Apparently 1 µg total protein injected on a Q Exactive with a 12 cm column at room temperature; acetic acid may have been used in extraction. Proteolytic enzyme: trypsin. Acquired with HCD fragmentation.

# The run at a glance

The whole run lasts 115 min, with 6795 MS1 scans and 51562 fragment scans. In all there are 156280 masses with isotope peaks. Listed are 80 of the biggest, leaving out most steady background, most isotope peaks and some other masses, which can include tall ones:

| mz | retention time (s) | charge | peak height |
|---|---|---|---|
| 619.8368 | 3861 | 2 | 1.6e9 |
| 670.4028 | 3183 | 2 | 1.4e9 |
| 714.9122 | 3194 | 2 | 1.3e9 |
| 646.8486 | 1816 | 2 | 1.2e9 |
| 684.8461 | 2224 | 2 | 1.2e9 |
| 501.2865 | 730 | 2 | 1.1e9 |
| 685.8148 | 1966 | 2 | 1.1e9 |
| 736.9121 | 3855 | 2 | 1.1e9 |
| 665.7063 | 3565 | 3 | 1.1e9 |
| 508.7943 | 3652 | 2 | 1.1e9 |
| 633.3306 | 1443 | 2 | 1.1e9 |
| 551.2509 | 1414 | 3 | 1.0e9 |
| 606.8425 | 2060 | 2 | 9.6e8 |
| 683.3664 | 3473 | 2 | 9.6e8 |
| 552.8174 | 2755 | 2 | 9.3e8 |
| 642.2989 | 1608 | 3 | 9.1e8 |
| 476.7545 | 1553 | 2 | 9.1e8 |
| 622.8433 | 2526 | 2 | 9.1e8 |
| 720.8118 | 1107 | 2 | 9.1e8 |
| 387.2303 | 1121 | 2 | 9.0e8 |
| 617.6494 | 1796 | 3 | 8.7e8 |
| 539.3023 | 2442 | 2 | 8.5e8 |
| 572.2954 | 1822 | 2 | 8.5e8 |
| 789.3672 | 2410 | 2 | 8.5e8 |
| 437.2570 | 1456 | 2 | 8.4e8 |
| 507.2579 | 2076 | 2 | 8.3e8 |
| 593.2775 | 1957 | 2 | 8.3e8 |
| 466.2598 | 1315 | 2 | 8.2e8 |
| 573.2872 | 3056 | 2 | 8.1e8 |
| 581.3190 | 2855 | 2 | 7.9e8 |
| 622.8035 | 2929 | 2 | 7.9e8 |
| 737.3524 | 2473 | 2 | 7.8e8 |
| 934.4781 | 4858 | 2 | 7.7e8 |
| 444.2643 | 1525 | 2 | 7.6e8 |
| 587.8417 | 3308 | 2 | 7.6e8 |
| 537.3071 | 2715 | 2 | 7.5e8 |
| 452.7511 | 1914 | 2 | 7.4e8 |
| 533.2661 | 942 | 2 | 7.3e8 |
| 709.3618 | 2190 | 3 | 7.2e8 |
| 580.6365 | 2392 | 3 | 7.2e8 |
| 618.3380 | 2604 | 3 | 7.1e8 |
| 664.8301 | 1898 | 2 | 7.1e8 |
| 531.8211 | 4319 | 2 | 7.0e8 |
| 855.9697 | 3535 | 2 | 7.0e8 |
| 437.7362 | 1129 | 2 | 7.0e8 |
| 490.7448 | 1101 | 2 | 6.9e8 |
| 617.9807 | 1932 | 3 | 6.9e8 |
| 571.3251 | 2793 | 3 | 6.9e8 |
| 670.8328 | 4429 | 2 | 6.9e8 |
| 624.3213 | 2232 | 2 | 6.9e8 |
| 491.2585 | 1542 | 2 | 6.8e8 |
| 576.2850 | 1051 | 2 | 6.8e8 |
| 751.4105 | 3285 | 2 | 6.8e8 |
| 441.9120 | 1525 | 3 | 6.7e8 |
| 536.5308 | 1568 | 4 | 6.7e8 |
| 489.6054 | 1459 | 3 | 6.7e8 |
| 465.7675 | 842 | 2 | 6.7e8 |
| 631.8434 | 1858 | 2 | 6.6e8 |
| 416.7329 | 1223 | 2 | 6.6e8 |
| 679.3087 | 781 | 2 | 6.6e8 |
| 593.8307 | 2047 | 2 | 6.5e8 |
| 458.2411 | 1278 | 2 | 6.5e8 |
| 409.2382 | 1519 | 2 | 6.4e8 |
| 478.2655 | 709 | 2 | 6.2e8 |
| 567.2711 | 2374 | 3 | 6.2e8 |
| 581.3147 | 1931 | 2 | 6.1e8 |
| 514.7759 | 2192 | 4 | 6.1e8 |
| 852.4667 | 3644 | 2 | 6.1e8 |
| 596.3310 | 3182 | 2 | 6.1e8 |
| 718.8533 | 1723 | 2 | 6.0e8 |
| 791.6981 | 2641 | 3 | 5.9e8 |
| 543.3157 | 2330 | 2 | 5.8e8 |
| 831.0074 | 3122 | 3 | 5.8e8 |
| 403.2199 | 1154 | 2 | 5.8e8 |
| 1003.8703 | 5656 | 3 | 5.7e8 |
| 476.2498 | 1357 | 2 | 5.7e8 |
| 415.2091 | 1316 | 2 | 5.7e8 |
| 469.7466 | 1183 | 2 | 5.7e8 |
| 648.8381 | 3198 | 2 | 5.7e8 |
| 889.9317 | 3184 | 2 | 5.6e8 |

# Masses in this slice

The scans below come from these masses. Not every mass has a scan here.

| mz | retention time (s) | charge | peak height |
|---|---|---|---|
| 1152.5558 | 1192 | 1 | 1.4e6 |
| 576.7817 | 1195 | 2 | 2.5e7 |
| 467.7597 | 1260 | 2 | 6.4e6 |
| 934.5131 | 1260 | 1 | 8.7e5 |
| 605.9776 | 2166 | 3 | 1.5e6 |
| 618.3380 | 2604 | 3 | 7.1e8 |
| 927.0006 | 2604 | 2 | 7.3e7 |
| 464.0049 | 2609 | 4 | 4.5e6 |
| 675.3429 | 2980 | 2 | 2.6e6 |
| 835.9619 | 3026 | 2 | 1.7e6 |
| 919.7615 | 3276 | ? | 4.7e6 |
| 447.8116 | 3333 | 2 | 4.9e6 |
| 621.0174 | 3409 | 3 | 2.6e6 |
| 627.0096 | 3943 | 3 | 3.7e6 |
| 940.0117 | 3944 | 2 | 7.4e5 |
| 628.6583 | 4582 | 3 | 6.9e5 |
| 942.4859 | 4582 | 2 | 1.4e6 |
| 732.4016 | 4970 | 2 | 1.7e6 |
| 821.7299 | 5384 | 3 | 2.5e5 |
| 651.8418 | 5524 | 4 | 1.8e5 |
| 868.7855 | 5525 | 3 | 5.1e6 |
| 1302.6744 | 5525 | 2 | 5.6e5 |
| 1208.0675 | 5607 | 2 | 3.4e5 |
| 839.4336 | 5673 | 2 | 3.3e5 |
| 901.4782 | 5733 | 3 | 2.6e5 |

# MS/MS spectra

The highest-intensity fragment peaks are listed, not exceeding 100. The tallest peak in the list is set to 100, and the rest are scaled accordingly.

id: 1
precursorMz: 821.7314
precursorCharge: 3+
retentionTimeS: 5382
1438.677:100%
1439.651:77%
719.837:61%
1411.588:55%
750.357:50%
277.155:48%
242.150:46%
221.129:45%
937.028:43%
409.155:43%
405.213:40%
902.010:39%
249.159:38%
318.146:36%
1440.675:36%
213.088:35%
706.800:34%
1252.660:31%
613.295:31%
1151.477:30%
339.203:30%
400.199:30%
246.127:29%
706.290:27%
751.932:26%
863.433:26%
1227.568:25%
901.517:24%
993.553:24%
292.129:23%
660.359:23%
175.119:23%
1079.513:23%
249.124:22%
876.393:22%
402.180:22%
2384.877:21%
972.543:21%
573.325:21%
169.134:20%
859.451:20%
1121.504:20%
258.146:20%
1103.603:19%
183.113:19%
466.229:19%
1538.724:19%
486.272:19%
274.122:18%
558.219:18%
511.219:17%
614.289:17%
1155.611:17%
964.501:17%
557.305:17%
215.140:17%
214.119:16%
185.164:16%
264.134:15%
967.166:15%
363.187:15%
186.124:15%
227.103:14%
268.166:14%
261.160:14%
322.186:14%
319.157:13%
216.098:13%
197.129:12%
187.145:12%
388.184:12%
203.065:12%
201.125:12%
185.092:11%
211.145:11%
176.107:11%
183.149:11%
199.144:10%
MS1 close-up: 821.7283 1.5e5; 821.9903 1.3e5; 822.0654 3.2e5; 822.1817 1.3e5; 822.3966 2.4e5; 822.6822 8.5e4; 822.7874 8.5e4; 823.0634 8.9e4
Likeliest peptide: TFC[Carbamidomethyl]LQYLVPDFDTIHFFGDK - 99%
Annotation: {"a2": 221.129, "b2": 249.124, "y3": 319.157, "int(C[Carbamidomethyl]LQ)": 402.180, "int(LQY)": 405.213, "b3": 409.155, "y4": 466.229, "y5": 613.295, "y12^2": 719.837, "y6": 750.357, "y7": 863.433, "y8": 964.501, "y9": 1079.513, "y12": 1438.677}

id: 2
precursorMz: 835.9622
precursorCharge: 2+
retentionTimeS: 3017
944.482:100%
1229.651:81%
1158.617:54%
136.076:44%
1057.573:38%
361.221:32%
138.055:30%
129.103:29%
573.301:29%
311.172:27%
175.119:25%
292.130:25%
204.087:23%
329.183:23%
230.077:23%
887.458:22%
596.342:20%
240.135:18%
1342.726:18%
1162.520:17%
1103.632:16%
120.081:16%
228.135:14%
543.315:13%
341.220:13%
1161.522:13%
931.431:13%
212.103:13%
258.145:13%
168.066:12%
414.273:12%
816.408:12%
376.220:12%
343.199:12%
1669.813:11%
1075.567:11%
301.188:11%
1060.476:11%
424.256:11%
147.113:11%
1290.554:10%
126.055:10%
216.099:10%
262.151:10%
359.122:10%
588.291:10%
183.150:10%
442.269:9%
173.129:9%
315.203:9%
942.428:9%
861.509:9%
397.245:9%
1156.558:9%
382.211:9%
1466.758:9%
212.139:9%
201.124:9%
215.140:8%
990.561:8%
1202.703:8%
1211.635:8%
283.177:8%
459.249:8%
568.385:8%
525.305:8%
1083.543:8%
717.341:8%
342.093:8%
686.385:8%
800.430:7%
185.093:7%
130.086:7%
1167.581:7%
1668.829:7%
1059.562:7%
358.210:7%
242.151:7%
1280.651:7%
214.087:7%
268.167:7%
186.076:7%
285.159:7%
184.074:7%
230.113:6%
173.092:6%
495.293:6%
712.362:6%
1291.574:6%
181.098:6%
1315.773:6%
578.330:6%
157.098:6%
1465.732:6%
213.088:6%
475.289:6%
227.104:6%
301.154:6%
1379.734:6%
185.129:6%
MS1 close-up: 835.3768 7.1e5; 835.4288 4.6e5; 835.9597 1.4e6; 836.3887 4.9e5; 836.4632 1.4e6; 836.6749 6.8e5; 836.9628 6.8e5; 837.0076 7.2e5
Likeliest peptide: VGTAIATIGSNLPDVSR - 99%
Annotation: {"a2": 129.103, "b2": 157.098, "int(TA)": 173.092, "y1": 175.119, "int(PD-28)": 185.093, "int(AI)": 185.129, "int(GTA-18)": 212.103, "int(PD)": 213.088, "int(TI)": 215.140, "int(NL)": 228.135, "int(GTA)": 230.113, "b3-18": 240.135, "b3": 258.145, "y2": 262.151, "a4": 301.188, "b4-18": 311.172, "b4": 329.183, "int(GTAI)": 343.199, "y3": 361.221, "a5": 414.273, "b5-18": 424.256, "b5": 442.269, "b6-18": 495.293, "y5": 573.301, "b7-18": 596.342, "y6": 686.385, "y7": 800.430, "y8": 887.458, "y9": 944.482, "y10": 1057.573, "y11": 1158.617, "y12-18": 1211.635, "y12": 1229.651, "y13": 1342.726}

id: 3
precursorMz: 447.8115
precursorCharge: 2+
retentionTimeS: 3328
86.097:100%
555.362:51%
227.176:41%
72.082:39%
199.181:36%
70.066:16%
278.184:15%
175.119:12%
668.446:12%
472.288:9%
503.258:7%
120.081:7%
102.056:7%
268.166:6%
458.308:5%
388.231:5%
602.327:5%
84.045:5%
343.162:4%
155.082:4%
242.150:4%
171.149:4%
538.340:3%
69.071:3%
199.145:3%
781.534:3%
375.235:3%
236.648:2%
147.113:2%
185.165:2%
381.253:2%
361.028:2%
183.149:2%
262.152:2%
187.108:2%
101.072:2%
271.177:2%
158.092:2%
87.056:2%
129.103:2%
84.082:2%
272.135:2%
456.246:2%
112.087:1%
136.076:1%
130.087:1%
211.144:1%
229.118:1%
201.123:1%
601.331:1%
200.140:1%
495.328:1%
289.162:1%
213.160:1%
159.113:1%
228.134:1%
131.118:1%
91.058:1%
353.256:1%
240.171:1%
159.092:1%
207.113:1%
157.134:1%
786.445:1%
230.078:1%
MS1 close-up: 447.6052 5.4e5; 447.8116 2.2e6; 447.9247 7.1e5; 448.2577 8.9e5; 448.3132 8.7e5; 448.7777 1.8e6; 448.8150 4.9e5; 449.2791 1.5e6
Likeliest peptide: ILIPGILR - 98%
Annotation: {"imm. P": 70.066, "imm. L/I": 86.097, "imm. R-17": 112.087, "int(PG)": 155.082, "y1-17": 158.092, "y1": 175.119, "int(IP-28)": 183.149, "a2": 199.181, "int(IP)": 211.144, "b2": 227.176, "int(IPG)": 268.166, "y2-17": 271.177, "y5^2": 278.184, "int(LIPG)": 381.253, "y4": 458.308, "y5-17": 538.340, "y5": 555.362, "y6": 668.446, "y7": 781.534}

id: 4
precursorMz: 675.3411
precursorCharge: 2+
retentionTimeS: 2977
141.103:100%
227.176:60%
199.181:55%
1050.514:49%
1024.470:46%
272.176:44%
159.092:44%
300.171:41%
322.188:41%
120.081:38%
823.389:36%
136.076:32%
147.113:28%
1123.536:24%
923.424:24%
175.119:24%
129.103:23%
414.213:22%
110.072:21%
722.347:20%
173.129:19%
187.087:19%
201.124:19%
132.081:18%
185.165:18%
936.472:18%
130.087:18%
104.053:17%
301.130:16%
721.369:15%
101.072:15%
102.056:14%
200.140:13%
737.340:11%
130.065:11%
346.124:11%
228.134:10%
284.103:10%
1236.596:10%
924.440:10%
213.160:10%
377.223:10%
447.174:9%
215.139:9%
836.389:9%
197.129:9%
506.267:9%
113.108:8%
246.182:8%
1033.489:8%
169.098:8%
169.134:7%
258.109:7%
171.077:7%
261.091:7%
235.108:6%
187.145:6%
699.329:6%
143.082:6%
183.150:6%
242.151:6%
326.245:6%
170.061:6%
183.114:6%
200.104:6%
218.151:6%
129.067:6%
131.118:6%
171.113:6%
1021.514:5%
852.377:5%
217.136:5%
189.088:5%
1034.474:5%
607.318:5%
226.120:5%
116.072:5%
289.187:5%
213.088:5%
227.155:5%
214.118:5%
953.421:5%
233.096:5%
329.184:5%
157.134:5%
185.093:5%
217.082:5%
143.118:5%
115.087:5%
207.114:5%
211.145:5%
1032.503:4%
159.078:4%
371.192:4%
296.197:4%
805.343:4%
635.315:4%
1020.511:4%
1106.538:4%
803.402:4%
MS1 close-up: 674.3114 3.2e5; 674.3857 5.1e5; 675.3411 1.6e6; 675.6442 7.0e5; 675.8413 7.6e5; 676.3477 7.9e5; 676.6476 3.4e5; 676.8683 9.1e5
Likeliest peptide: IWNLTSEEMVK - 99%
Annotation: {"imm. E": 102.056, "imm. M": 104.053, "y1-18": 129.103, "y1-17": 130.087, "y1": 147.113, "imm. W": 159.092, "y2": 246.182, "a2": 272.176, "b2": 300.171, "int(NLT)": 329.184, "int(SEE)": 346.124, "y3": 377.223, "b3": 414.213, "int(TSEE)": 447.174, "y4": 506.267, "y5": 635.315, "y6": 722.347, "y7": 823.389, "y8": 936.472, "y9-18": 1032.503, "y9-17": 1033.489, "y9": 1050.514, "y10": 1236.596}
Further peaks fit a co-eluting peptide: LLVTSDNGLDFR (2+), giving y1 175.119, b2 227.176, y2 322.188, b3 326.245, y5 607.318, y6 721.369, y7 836.389, y8 923.424, y9 1024.470, y10 1123.536

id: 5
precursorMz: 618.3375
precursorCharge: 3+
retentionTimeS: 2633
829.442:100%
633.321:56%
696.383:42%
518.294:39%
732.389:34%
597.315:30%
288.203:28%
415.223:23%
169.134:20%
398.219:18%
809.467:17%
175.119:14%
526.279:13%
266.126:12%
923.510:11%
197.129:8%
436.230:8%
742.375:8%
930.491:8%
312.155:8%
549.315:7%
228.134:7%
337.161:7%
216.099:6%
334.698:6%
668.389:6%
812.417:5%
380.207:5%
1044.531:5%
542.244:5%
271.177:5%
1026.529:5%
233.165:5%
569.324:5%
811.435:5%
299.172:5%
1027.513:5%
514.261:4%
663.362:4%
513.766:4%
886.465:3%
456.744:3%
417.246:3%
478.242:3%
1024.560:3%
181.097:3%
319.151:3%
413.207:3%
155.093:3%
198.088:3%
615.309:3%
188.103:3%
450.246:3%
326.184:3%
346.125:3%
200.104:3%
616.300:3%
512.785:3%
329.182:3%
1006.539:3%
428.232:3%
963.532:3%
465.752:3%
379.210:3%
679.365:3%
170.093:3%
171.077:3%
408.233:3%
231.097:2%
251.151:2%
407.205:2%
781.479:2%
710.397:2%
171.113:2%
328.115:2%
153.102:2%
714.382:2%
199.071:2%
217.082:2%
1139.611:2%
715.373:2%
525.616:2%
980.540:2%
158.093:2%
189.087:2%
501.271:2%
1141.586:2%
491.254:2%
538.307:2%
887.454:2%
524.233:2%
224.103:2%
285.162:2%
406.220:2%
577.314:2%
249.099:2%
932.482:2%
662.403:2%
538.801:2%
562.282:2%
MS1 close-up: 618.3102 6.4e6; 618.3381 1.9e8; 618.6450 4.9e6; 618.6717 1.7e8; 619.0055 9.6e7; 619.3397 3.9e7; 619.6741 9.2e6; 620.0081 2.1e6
Likeliest peptide: FLHQAVLNTPVDTEIR - 99%
Annotation: {"y1-17": 158.093, "int(PV-28)": 169.134, "int(AV)": 171.113, "y1": 175.119, "int(NT-28)": 188.103, "int(DT-28)": 189.087, "int(PV)": 197.129, "int(NT-18)": 198.088, "int(DT-18)": 199.071, "int(QA)": 200.104, "int(NT)": 216.099, "int(DT)": 217.082, "int(LN)": 228.134, "int(TE)": 231.097, "a2": 233.165, "int(LH)": 251.151, "int(HQ)": 266.126, "y2-17": 271.177, "y2": 288.203, "int(QAV)": 299.172, "int(PVD)": 312.155, "int(DTE-18)": 328.115, "int(LNT)": 329.182, "int(HQA)": 337.161, "int(DTE)": 346.125, "int(LHQ)": 379.210, "b3-18": 380.207, "b3": 398.219, "y7-18^2": 406.220, "int(TPVD)": 413.207, "y7^2": 415.223, "y3": 417.246, "int(HQAV)": 436.230, "int(LHQA)": 450.246, "y8-18^2": 456.744, "y8^2": 465.752, "y4-17": 501.271, "b9^2": 512.785, "y9-18^2": 513.766, "y9-17^2": 514.261, "y4": 518.294, "b4": 526.279, "int(PVDTE)": 542.244, "a5": 569.324, "b5": 597.315, "y5-18": 615.309, "y5-17": 616.300, "y5": 633.321, "a6": 668.389, "b6": 696.383, "y6-18": 714.382, "y6": 732.389, "b7": 809.467, "y7-18": 811.435, "y7-17": 812.417, "y7": 829.442, "b8": 923.510, "y8": 930.491, "b9-18": 1006.539, "b9": 1024.560, "y9-18": 1026.529, "y9-17": 1027.513, "y9": 1044.531, "y10-18": 1139.611}

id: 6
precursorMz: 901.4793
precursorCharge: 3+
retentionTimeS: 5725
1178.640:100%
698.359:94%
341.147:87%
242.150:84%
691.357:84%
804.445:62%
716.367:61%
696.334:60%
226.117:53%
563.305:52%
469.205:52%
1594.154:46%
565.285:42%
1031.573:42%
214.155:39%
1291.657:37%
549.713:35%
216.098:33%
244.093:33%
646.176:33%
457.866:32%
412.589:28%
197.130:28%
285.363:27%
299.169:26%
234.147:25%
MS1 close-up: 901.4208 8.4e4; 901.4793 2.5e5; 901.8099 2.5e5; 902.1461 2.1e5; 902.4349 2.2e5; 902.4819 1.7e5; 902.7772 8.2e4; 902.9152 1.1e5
Likeliest peptide: QIMTLEPQDQLNIFNLLQSELSK - 90%
Annotation: {"a2": 214.155, "int(QS)": 216.098, "int(PQ)": 226.117, "y2": 234.147, "b2": 242.150, "int(QD)": 244.093, "int(PQD)": 341.147, "int(PQDQ)": 469.205, "y5": 563.305, "y6": 691.357, "int(PQDQLN)": 696.334, "b6-18": 698.359, "b6": 716.367, "y7": 804.445, "y9": 1031.573, "y10": 1178.640}

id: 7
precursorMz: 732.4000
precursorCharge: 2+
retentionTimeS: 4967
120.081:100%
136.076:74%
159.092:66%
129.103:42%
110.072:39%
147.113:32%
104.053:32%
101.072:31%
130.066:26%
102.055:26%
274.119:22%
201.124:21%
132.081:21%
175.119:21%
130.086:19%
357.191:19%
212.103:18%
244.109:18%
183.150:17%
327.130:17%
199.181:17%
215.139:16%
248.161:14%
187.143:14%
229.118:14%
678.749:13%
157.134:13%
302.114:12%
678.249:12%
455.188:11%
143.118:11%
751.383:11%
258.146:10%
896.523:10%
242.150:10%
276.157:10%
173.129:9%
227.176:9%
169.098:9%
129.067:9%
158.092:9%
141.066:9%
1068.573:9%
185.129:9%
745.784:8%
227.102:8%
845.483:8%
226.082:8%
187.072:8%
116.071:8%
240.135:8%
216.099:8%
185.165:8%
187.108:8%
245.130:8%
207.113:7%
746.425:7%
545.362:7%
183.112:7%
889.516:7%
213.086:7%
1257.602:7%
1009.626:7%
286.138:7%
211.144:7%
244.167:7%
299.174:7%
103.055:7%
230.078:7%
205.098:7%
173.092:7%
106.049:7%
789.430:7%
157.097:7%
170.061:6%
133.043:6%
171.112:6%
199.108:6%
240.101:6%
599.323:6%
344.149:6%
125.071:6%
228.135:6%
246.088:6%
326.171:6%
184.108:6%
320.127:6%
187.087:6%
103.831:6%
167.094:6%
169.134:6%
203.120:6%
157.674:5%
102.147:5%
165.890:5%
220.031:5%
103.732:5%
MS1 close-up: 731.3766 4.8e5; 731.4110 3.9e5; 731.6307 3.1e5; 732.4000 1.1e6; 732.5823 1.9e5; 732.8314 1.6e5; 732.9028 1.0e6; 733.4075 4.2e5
Likeliest peptide: PNDQLFGFLAITK - 90%
Annotation: {"imm. Q": 101.072, "imm. F": 120.081, "y1-18": 129.103, "y1-17": 130.086, "y1": 147.113, "a2": 184.108, "b2": 212.103, "y2": 248.161, "b3": 327.130, "b4": 455.188, "y5": 545.362, "y8": 896.523}

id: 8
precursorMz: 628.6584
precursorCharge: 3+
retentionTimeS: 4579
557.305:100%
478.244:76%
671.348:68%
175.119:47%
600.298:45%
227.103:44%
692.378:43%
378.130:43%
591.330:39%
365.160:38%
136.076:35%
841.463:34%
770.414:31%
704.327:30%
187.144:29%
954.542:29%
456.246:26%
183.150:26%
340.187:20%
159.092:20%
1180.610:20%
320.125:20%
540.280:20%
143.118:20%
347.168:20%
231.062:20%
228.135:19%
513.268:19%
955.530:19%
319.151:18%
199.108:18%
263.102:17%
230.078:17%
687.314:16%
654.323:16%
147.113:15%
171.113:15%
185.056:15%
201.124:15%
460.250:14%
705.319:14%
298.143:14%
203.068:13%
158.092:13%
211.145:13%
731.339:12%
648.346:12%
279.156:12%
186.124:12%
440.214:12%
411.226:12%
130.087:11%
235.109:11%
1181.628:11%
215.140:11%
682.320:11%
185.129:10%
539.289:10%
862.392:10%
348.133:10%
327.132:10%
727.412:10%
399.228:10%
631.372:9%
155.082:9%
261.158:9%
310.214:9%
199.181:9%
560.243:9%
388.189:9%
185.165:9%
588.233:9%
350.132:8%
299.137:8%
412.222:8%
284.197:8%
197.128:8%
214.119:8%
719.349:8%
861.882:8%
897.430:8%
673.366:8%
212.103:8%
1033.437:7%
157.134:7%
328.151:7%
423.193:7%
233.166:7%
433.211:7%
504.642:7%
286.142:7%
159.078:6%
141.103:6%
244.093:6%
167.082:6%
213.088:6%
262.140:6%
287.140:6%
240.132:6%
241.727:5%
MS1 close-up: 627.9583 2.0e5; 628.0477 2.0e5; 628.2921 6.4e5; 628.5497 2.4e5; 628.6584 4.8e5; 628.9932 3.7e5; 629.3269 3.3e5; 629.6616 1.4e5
Likeliest peptide: DDFLNVPELAVNPLGDR - 99%
Annotation: {"y1-17": 158.092, "y1": 175.119, "a2": 203.068, "b2": 231.062, "y5^2": 279.156, "int(LAV)": 284.197, "int(LGD)": 286.142, "int(PEL)": 340.187, "y3": 347.168, "a3": 350.132, "b3": 378.130, "int(PELA)": 411.226, "y8-18^2": 412.222, "int(NVPE)": 440.214, "y4": 460.250, "y5-18": 539.289, "y5-17": 540.280, "y5": 557.305, "b5-17": 588.233, "y6-17": 654.323, "y6": 671.348, "b6": 704.327, "y7": 770.414, "y9": 954.542}

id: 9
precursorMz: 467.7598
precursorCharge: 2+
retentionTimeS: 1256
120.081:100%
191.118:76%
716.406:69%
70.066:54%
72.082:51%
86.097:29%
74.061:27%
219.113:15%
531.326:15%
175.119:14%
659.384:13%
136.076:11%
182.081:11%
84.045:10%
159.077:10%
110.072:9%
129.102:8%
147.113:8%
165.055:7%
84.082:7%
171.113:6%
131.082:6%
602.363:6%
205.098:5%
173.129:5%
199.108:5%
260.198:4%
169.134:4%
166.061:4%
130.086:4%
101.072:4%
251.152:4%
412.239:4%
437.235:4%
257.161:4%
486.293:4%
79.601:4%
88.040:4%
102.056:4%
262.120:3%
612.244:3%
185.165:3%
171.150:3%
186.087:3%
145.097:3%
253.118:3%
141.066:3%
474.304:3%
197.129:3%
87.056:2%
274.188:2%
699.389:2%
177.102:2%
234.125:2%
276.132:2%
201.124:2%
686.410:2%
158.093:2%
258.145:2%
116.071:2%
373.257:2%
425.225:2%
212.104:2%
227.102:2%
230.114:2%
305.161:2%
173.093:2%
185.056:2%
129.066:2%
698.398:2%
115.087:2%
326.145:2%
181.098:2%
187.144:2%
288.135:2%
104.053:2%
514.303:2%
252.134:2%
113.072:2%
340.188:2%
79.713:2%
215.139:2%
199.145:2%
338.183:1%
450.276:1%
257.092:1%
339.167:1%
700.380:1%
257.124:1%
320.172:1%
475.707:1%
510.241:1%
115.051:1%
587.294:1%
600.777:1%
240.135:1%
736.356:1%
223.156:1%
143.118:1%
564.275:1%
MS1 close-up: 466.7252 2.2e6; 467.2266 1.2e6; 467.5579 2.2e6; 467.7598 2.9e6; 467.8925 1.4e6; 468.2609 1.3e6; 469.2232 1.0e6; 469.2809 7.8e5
Likeliest peptide: AFGGAGTVVR - 99%
Annotation: {"imm. V": 72.082, "imm. T": 74.061, "int(GG-28)": 87.056, "int(GA-28)": 101.072, "int(GG)": 115.051, "imm. F": 120.081, "int(GA)": 129.066, "int(GT-28)": 131.082, "int(GT-18)": 141.066, "y1-17": 158.093, "int(GT)": 159.077, "int(VV-28)": 171.150, "int(TV-28)": 173.129, "y1": 175.119, "int(FG-28)": 177.102, "int(GGA)": 186.087, "a2": 191.118, "int(VV)": 199.145, "int(TV)": 201.124, "int(FG)": 205.098, "int(AGT-18)": 212.104, "b2": 219.113, "int(AGT)": 230.114, "int(GTV-18)": 240.135, "y2-17": 257.161, "int(GTV)": 258.145, "int(FGG)": 262.120, "y2": 274.188, "b3": 276.132, "y3": 373.257, "y4": 474.304, "y5-17": 514.303, "y5": 531.326, "y6": 602.363, "y7": 659.384, "y8-18": 698.398, "y8": 716.406}

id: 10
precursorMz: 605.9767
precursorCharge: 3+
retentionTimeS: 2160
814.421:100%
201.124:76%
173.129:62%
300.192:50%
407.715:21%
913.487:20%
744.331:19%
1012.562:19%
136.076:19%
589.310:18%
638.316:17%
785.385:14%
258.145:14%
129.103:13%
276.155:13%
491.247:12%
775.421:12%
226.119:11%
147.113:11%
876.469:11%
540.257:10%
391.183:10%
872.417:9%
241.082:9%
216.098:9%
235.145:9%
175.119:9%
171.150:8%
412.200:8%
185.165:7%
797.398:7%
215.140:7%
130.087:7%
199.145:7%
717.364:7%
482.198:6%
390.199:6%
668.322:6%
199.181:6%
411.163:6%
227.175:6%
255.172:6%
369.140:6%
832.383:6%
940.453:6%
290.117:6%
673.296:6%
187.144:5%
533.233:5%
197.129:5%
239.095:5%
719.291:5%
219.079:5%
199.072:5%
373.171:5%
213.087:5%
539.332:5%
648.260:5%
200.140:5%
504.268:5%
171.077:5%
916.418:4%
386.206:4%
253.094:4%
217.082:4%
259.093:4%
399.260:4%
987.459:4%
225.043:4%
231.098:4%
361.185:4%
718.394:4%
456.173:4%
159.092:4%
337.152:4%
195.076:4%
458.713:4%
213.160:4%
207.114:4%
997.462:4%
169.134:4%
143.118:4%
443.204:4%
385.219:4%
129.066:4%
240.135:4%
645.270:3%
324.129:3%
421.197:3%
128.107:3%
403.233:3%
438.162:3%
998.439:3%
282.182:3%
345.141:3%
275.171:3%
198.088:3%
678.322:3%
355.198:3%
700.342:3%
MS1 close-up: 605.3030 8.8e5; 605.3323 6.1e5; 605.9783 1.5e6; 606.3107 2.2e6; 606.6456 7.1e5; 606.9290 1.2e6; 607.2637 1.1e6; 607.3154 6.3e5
Likeliest peptide: VYSAHDAPVTGLTIDEK - 99%
Annotation: {"y1-18": 129.103, "y1-17": 130.087, "imm. Y": 136.076, "y1": 147.113, "a2": 235.145, "y2-18": 258.145, "y2": 276.155, "b6^2": 337.152, "y3-18": 373.171, "y3": 391.183, "b8^2": 421.197, "y4": 504.268, "b5-18": 540.257, "b6": 673.296, "y6": 718.394, "b7": 744.331, "y7": 775.421, "y8": 876.469, "b9": 940.453}

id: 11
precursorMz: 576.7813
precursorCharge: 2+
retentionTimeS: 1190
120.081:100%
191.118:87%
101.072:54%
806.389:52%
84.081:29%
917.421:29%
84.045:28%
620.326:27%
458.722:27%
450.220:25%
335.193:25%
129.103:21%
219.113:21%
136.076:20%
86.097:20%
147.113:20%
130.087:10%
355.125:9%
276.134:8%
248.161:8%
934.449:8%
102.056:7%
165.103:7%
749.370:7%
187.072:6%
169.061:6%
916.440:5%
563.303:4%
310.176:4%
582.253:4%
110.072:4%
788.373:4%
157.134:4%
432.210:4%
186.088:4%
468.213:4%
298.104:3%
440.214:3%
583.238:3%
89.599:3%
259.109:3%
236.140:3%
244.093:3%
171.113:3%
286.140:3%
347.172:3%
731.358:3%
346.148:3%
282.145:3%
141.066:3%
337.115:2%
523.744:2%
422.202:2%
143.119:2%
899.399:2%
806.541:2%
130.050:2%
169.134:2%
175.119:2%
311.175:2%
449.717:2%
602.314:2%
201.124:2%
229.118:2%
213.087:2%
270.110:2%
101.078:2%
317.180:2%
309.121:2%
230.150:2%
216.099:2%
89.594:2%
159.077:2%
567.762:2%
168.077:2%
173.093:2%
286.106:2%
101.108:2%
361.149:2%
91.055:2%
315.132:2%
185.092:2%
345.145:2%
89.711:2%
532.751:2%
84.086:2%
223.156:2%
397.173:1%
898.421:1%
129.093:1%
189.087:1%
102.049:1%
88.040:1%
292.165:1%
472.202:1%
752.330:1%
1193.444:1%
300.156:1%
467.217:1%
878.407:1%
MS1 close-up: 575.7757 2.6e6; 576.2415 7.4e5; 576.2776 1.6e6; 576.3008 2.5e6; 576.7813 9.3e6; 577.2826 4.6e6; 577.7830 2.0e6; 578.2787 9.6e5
Likeliest peptide: AFQGEGLDSTK - 99%
Annotation: {"imm. E-18": 84.045, "imm. K-17": 84.081, "imm. L/I": 86.097, "imm. D": 88.040, "imm. Q": 101.072, "imm. K": 101.108, "imm. E": 102.056, "imm. F": 120.081, "y1-18": 129.103, "y1-17": 130.087, "int(GL-28)": 143.119, "y1": 147.113, "int(GE-28)": 159.077, "int(GE-18)": 169.061, "int(GL)": 171.113, "int(QG)": 186.088, "int(GE)": 187.072, "int(ST)": 189.087, "a2": 191.118, "int(LD-28)": 201.124, "b2": 219.113, "int(LD)": 229.118, "y2-18": 230.150, "int(GEG)": 244.093, "y2": 248.161, "int(FQ)": 276.134, "int(EGL-18)": 282.145, "int(GLD)": 286.140, "int(EGL)": 300.156, "int(QGE)": 315.132, "y3-18": 317.180, "y3": 335.193, "b3": 347.172, "y4-18": 432.210, "y4": 450.220, "y9-18^2": 458.722, "y10-17^2": 532.751, "y5": 563.303, "y6-18": 602.314, "y6": 620.326, "y7-18": 731.358, "y7": 749.370, "y8-18": 788.373, "y8": 806.389, "y9-18": 916.440, "y9-17": 917.421, "y9": 934.449}

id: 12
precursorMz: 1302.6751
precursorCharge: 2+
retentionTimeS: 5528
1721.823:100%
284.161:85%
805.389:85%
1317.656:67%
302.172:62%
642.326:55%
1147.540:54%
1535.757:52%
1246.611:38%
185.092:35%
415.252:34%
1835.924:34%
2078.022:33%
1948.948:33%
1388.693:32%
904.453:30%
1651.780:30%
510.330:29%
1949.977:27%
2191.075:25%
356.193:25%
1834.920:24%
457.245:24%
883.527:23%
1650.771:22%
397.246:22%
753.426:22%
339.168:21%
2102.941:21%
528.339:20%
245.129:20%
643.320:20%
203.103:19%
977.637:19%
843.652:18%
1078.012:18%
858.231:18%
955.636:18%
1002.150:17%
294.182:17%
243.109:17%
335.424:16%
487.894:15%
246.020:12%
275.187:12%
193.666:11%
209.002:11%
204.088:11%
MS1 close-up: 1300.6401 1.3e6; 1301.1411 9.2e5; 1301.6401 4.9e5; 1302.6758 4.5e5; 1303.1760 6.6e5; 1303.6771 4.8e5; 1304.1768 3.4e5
Likeliest peptide: TTVLLQNIADFAAVNEVYGQYFK - 99%
Annotation: {"b2-18": 185.092, "b2": 203.103, "int(QN)": 243.109, "b3-18": 284.161, "y2": 294.182, "b3": 302.172, "int(LQN)": 356.193, "b4-18": 397.246, "b4": 415.252, "y3": 457.245, "b5-18": 510.330, "b5": 528.339, "y5": 642.326, "y6": 805.389, "b8": 883.527, "y7": 904.453, "y9": 1147.540, "y10": 1246.611, "y11": 1317.656, "y12": 1388.693, "y13": 1535.757, "y14": 1650.771, "y14+i": 1651.780, "y15": 1721.823, "y16": 1834.920, "y16+i": 1835.924, "y17": 1948.948}

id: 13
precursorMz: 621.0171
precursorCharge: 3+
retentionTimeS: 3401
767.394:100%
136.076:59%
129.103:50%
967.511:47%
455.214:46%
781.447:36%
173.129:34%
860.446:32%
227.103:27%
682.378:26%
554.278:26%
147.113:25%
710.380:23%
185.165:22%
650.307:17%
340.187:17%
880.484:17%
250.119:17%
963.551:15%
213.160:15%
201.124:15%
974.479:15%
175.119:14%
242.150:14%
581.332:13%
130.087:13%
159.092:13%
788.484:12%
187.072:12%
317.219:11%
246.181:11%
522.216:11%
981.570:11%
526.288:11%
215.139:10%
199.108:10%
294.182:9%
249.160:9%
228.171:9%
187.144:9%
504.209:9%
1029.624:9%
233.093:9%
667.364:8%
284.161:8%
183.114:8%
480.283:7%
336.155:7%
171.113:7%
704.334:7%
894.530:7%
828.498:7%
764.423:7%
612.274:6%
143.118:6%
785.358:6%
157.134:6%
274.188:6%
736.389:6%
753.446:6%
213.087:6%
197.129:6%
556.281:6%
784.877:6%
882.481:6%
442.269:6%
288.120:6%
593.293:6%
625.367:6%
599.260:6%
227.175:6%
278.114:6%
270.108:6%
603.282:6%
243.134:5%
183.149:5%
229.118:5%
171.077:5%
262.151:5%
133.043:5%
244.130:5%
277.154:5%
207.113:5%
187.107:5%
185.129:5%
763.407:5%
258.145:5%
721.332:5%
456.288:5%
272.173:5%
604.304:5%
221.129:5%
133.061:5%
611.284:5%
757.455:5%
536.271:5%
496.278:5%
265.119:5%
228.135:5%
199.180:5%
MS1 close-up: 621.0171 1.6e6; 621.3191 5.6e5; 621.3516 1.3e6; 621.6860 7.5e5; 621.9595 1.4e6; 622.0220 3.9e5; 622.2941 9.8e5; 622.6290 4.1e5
Likeliest peptide: VKPEIDVISIGETYAVK - 99%
Annotation: {"y1-18": 129.103, "y1-17": 130.087, "imm. Y": 136.076, "y1": 147.113, "b2": 228.171, "y2": 246.181, "int(SIG)": 258.145, "int(GET-18)": 270.108, "int(GET)": 288.120, "y3": 317.219, "int(TYA)": 336.155, "int(PEI)": 340.187, "int(PEID)": 455.214, "y4": 480.283, "y5": 581.332, "int(PEIDVI)": 667.364, "b6": 682.378, "y6": 710.380, "b7-17": 764.423, "y7": 767.394, "b7": 781.447, "y8": 880.484, "b8": 894.530, "b9-18": 963.551, "y9": 967.511, "b9": 981.570}

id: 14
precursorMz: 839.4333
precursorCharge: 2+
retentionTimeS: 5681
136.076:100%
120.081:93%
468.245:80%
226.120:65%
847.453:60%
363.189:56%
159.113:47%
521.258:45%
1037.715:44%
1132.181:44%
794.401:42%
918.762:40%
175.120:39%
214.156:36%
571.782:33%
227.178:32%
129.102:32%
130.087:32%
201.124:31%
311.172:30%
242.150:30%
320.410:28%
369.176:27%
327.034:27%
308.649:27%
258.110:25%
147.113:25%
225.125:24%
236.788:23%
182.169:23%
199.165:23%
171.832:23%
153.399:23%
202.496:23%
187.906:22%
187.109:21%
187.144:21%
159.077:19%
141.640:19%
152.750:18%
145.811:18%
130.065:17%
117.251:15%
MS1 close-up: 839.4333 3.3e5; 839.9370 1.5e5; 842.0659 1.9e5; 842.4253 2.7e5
Likeliest peptide: no peptide assigned

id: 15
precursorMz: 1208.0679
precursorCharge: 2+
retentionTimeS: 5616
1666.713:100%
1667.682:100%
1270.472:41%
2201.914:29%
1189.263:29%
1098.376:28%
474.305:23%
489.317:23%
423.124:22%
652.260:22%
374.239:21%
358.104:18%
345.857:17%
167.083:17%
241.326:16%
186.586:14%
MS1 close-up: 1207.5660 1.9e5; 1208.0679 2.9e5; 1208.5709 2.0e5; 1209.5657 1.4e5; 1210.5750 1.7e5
Likeliest peptide: FVAGFLLPWLTAGSDSDEMDDK at M+1 - 60% / other - 40%
Annotation: {"y10": 1098.376, "y12": 1270.472, "y15": 1666.713}

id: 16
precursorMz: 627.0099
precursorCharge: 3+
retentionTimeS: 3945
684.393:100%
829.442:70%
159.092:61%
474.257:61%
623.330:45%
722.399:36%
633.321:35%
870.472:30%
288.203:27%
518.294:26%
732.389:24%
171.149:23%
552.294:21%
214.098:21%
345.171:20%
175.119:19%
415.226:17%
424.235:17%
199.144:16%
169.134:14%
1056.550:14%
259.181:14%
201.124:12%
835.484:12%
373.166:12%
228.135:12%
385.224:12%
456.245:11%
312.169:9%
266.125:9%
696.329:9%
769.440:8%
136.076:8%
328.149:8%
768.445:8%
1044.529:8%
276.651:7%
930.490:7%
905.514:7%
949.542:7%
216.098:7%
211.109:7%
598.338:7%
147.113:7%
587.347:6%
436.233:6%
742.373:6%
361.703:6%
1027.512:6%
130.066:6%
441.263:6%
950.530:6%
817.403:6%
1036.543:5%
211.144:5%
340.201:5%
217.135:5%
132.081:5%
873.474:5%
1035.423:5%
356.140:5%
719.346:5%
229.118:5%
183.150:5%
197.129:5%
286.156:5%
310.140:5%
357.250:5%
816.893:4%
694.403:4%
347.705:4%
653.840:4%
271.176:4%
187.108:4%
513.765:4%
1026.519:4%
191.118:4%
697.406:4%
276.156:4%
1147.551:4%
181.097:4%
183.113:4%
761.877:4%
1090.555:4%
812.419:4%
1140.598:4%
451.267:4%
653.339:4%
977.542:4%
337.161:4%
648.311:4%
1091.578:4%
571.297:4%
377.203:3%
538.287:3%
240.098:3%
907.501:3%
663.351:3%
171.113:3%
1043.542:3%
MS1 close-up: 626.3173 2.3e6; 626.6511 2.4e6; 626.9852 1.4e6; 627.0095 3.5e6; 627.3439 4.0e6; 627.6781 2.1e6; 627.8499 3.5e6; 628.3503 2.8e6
Relative to scan 5, this peptide measures about 26.02 Da heavier. Recurring here: scan 5's y2, y4, y5, y6, y7, y7^2, y8 and y9. Moved by the same mass: scan 5's b3 to 424.235, b4 to 552.294, b5 to 623.330, b6 to 722.399, b7 to 835.484.
Likeliest peptide: [Delta:H(2)C(2)]-FLHQAVLNTPVDTEIR - 85% / other - 15%
Annotation: {"y1": 175.119, "a2": 259.181, "y2-17": 271.176, "b4^2": 276.651, "y2": 288.203, "b5^2": 312.169, "int(HQA)": 337.161, "b6^2": 361.703, "y7^2": 415.226, "b3": 424.235, "int(HQAV)": 436.233, "y9-18^2": 513.765, "y4": 518.294, "b4": 552.294, "b5": 623.330, "y5": 633.321, "a6": 694.403, "b6": 722.399, "y6": 732.389, "y7-17": 812.419, "y7": 829.442, "b7": 835.484, "y8": 930.490, "y9-18": 1026.519, "y9-17": 1027.512, "y9": 1044.529, "y10-17": 1140.598}

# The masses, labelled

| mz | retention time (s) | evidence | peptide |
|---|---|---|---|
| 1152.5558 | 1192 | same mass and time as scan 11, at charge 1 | AFQGEGLDSTK |
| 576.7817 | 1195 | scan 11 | AFQGEGLDSTK |
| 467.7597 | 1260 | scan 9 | AFGGAGTVVR |
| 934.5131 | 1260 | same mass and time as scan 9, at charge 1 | AFGGAGTVVR |
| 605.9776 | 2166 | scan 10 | VYSAHDAPVTGLTIDEK |
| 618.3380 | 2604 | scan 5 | FLHQAVLNTPVDTEIR |
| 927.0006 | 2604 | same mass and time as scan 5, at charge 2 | FLHQAVLNTPVDTEIR |
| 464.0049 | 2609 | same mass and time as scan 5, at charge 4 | FLHQAVLNTPVDTEIR |
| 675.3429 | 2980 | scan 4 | IWNLTSEEMVK |
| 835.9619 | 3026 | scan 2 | VGTAIATIGSNLPDVSR |
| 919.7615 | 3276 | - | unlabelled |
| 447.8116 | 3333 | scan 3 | ILIPGILR |
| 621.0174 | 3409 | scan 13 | VKPEIDVISIGETYAVK |
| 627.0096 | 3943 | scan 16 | [Delta:H(2)C(2)]-FLHQAVLNTPVDTEIR |
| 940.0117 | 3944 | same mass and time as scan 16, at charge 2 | [Delta:H(2)C(2)]-FLHQAVLNTPVDTEIR |
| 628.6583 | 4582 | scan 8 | DDFLNVPELAVNPLGDR |
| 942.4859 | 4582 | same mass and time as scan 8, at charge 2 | DDFLNVPELAVNPLGDR |
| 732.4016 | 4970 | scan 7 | PNDQLFGFLAITK |
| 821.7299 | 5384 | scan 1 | TFC[Carbamidomethyl]LQYLVPDFDTIHFFGDK |
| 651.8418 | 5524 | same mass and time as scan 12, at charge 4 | TTVLLQNIADFAAVNEVYGQYFK |
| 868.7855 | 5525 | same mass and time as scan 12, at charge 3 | TTVLLQNIADFAAVNEVYGQYFK |
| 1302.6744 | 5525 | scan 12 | TTVLLQNIADFAAVNEVYGQYFK |
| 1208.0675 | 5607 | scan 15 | FVAGFLLPWLTAGSDSDEMDDK at M+1 (uncertain) |
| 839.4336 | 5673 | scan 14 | unlabelled |
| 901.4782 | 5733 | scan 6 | QIMTLEPQDQLNIFNLLQSELSK |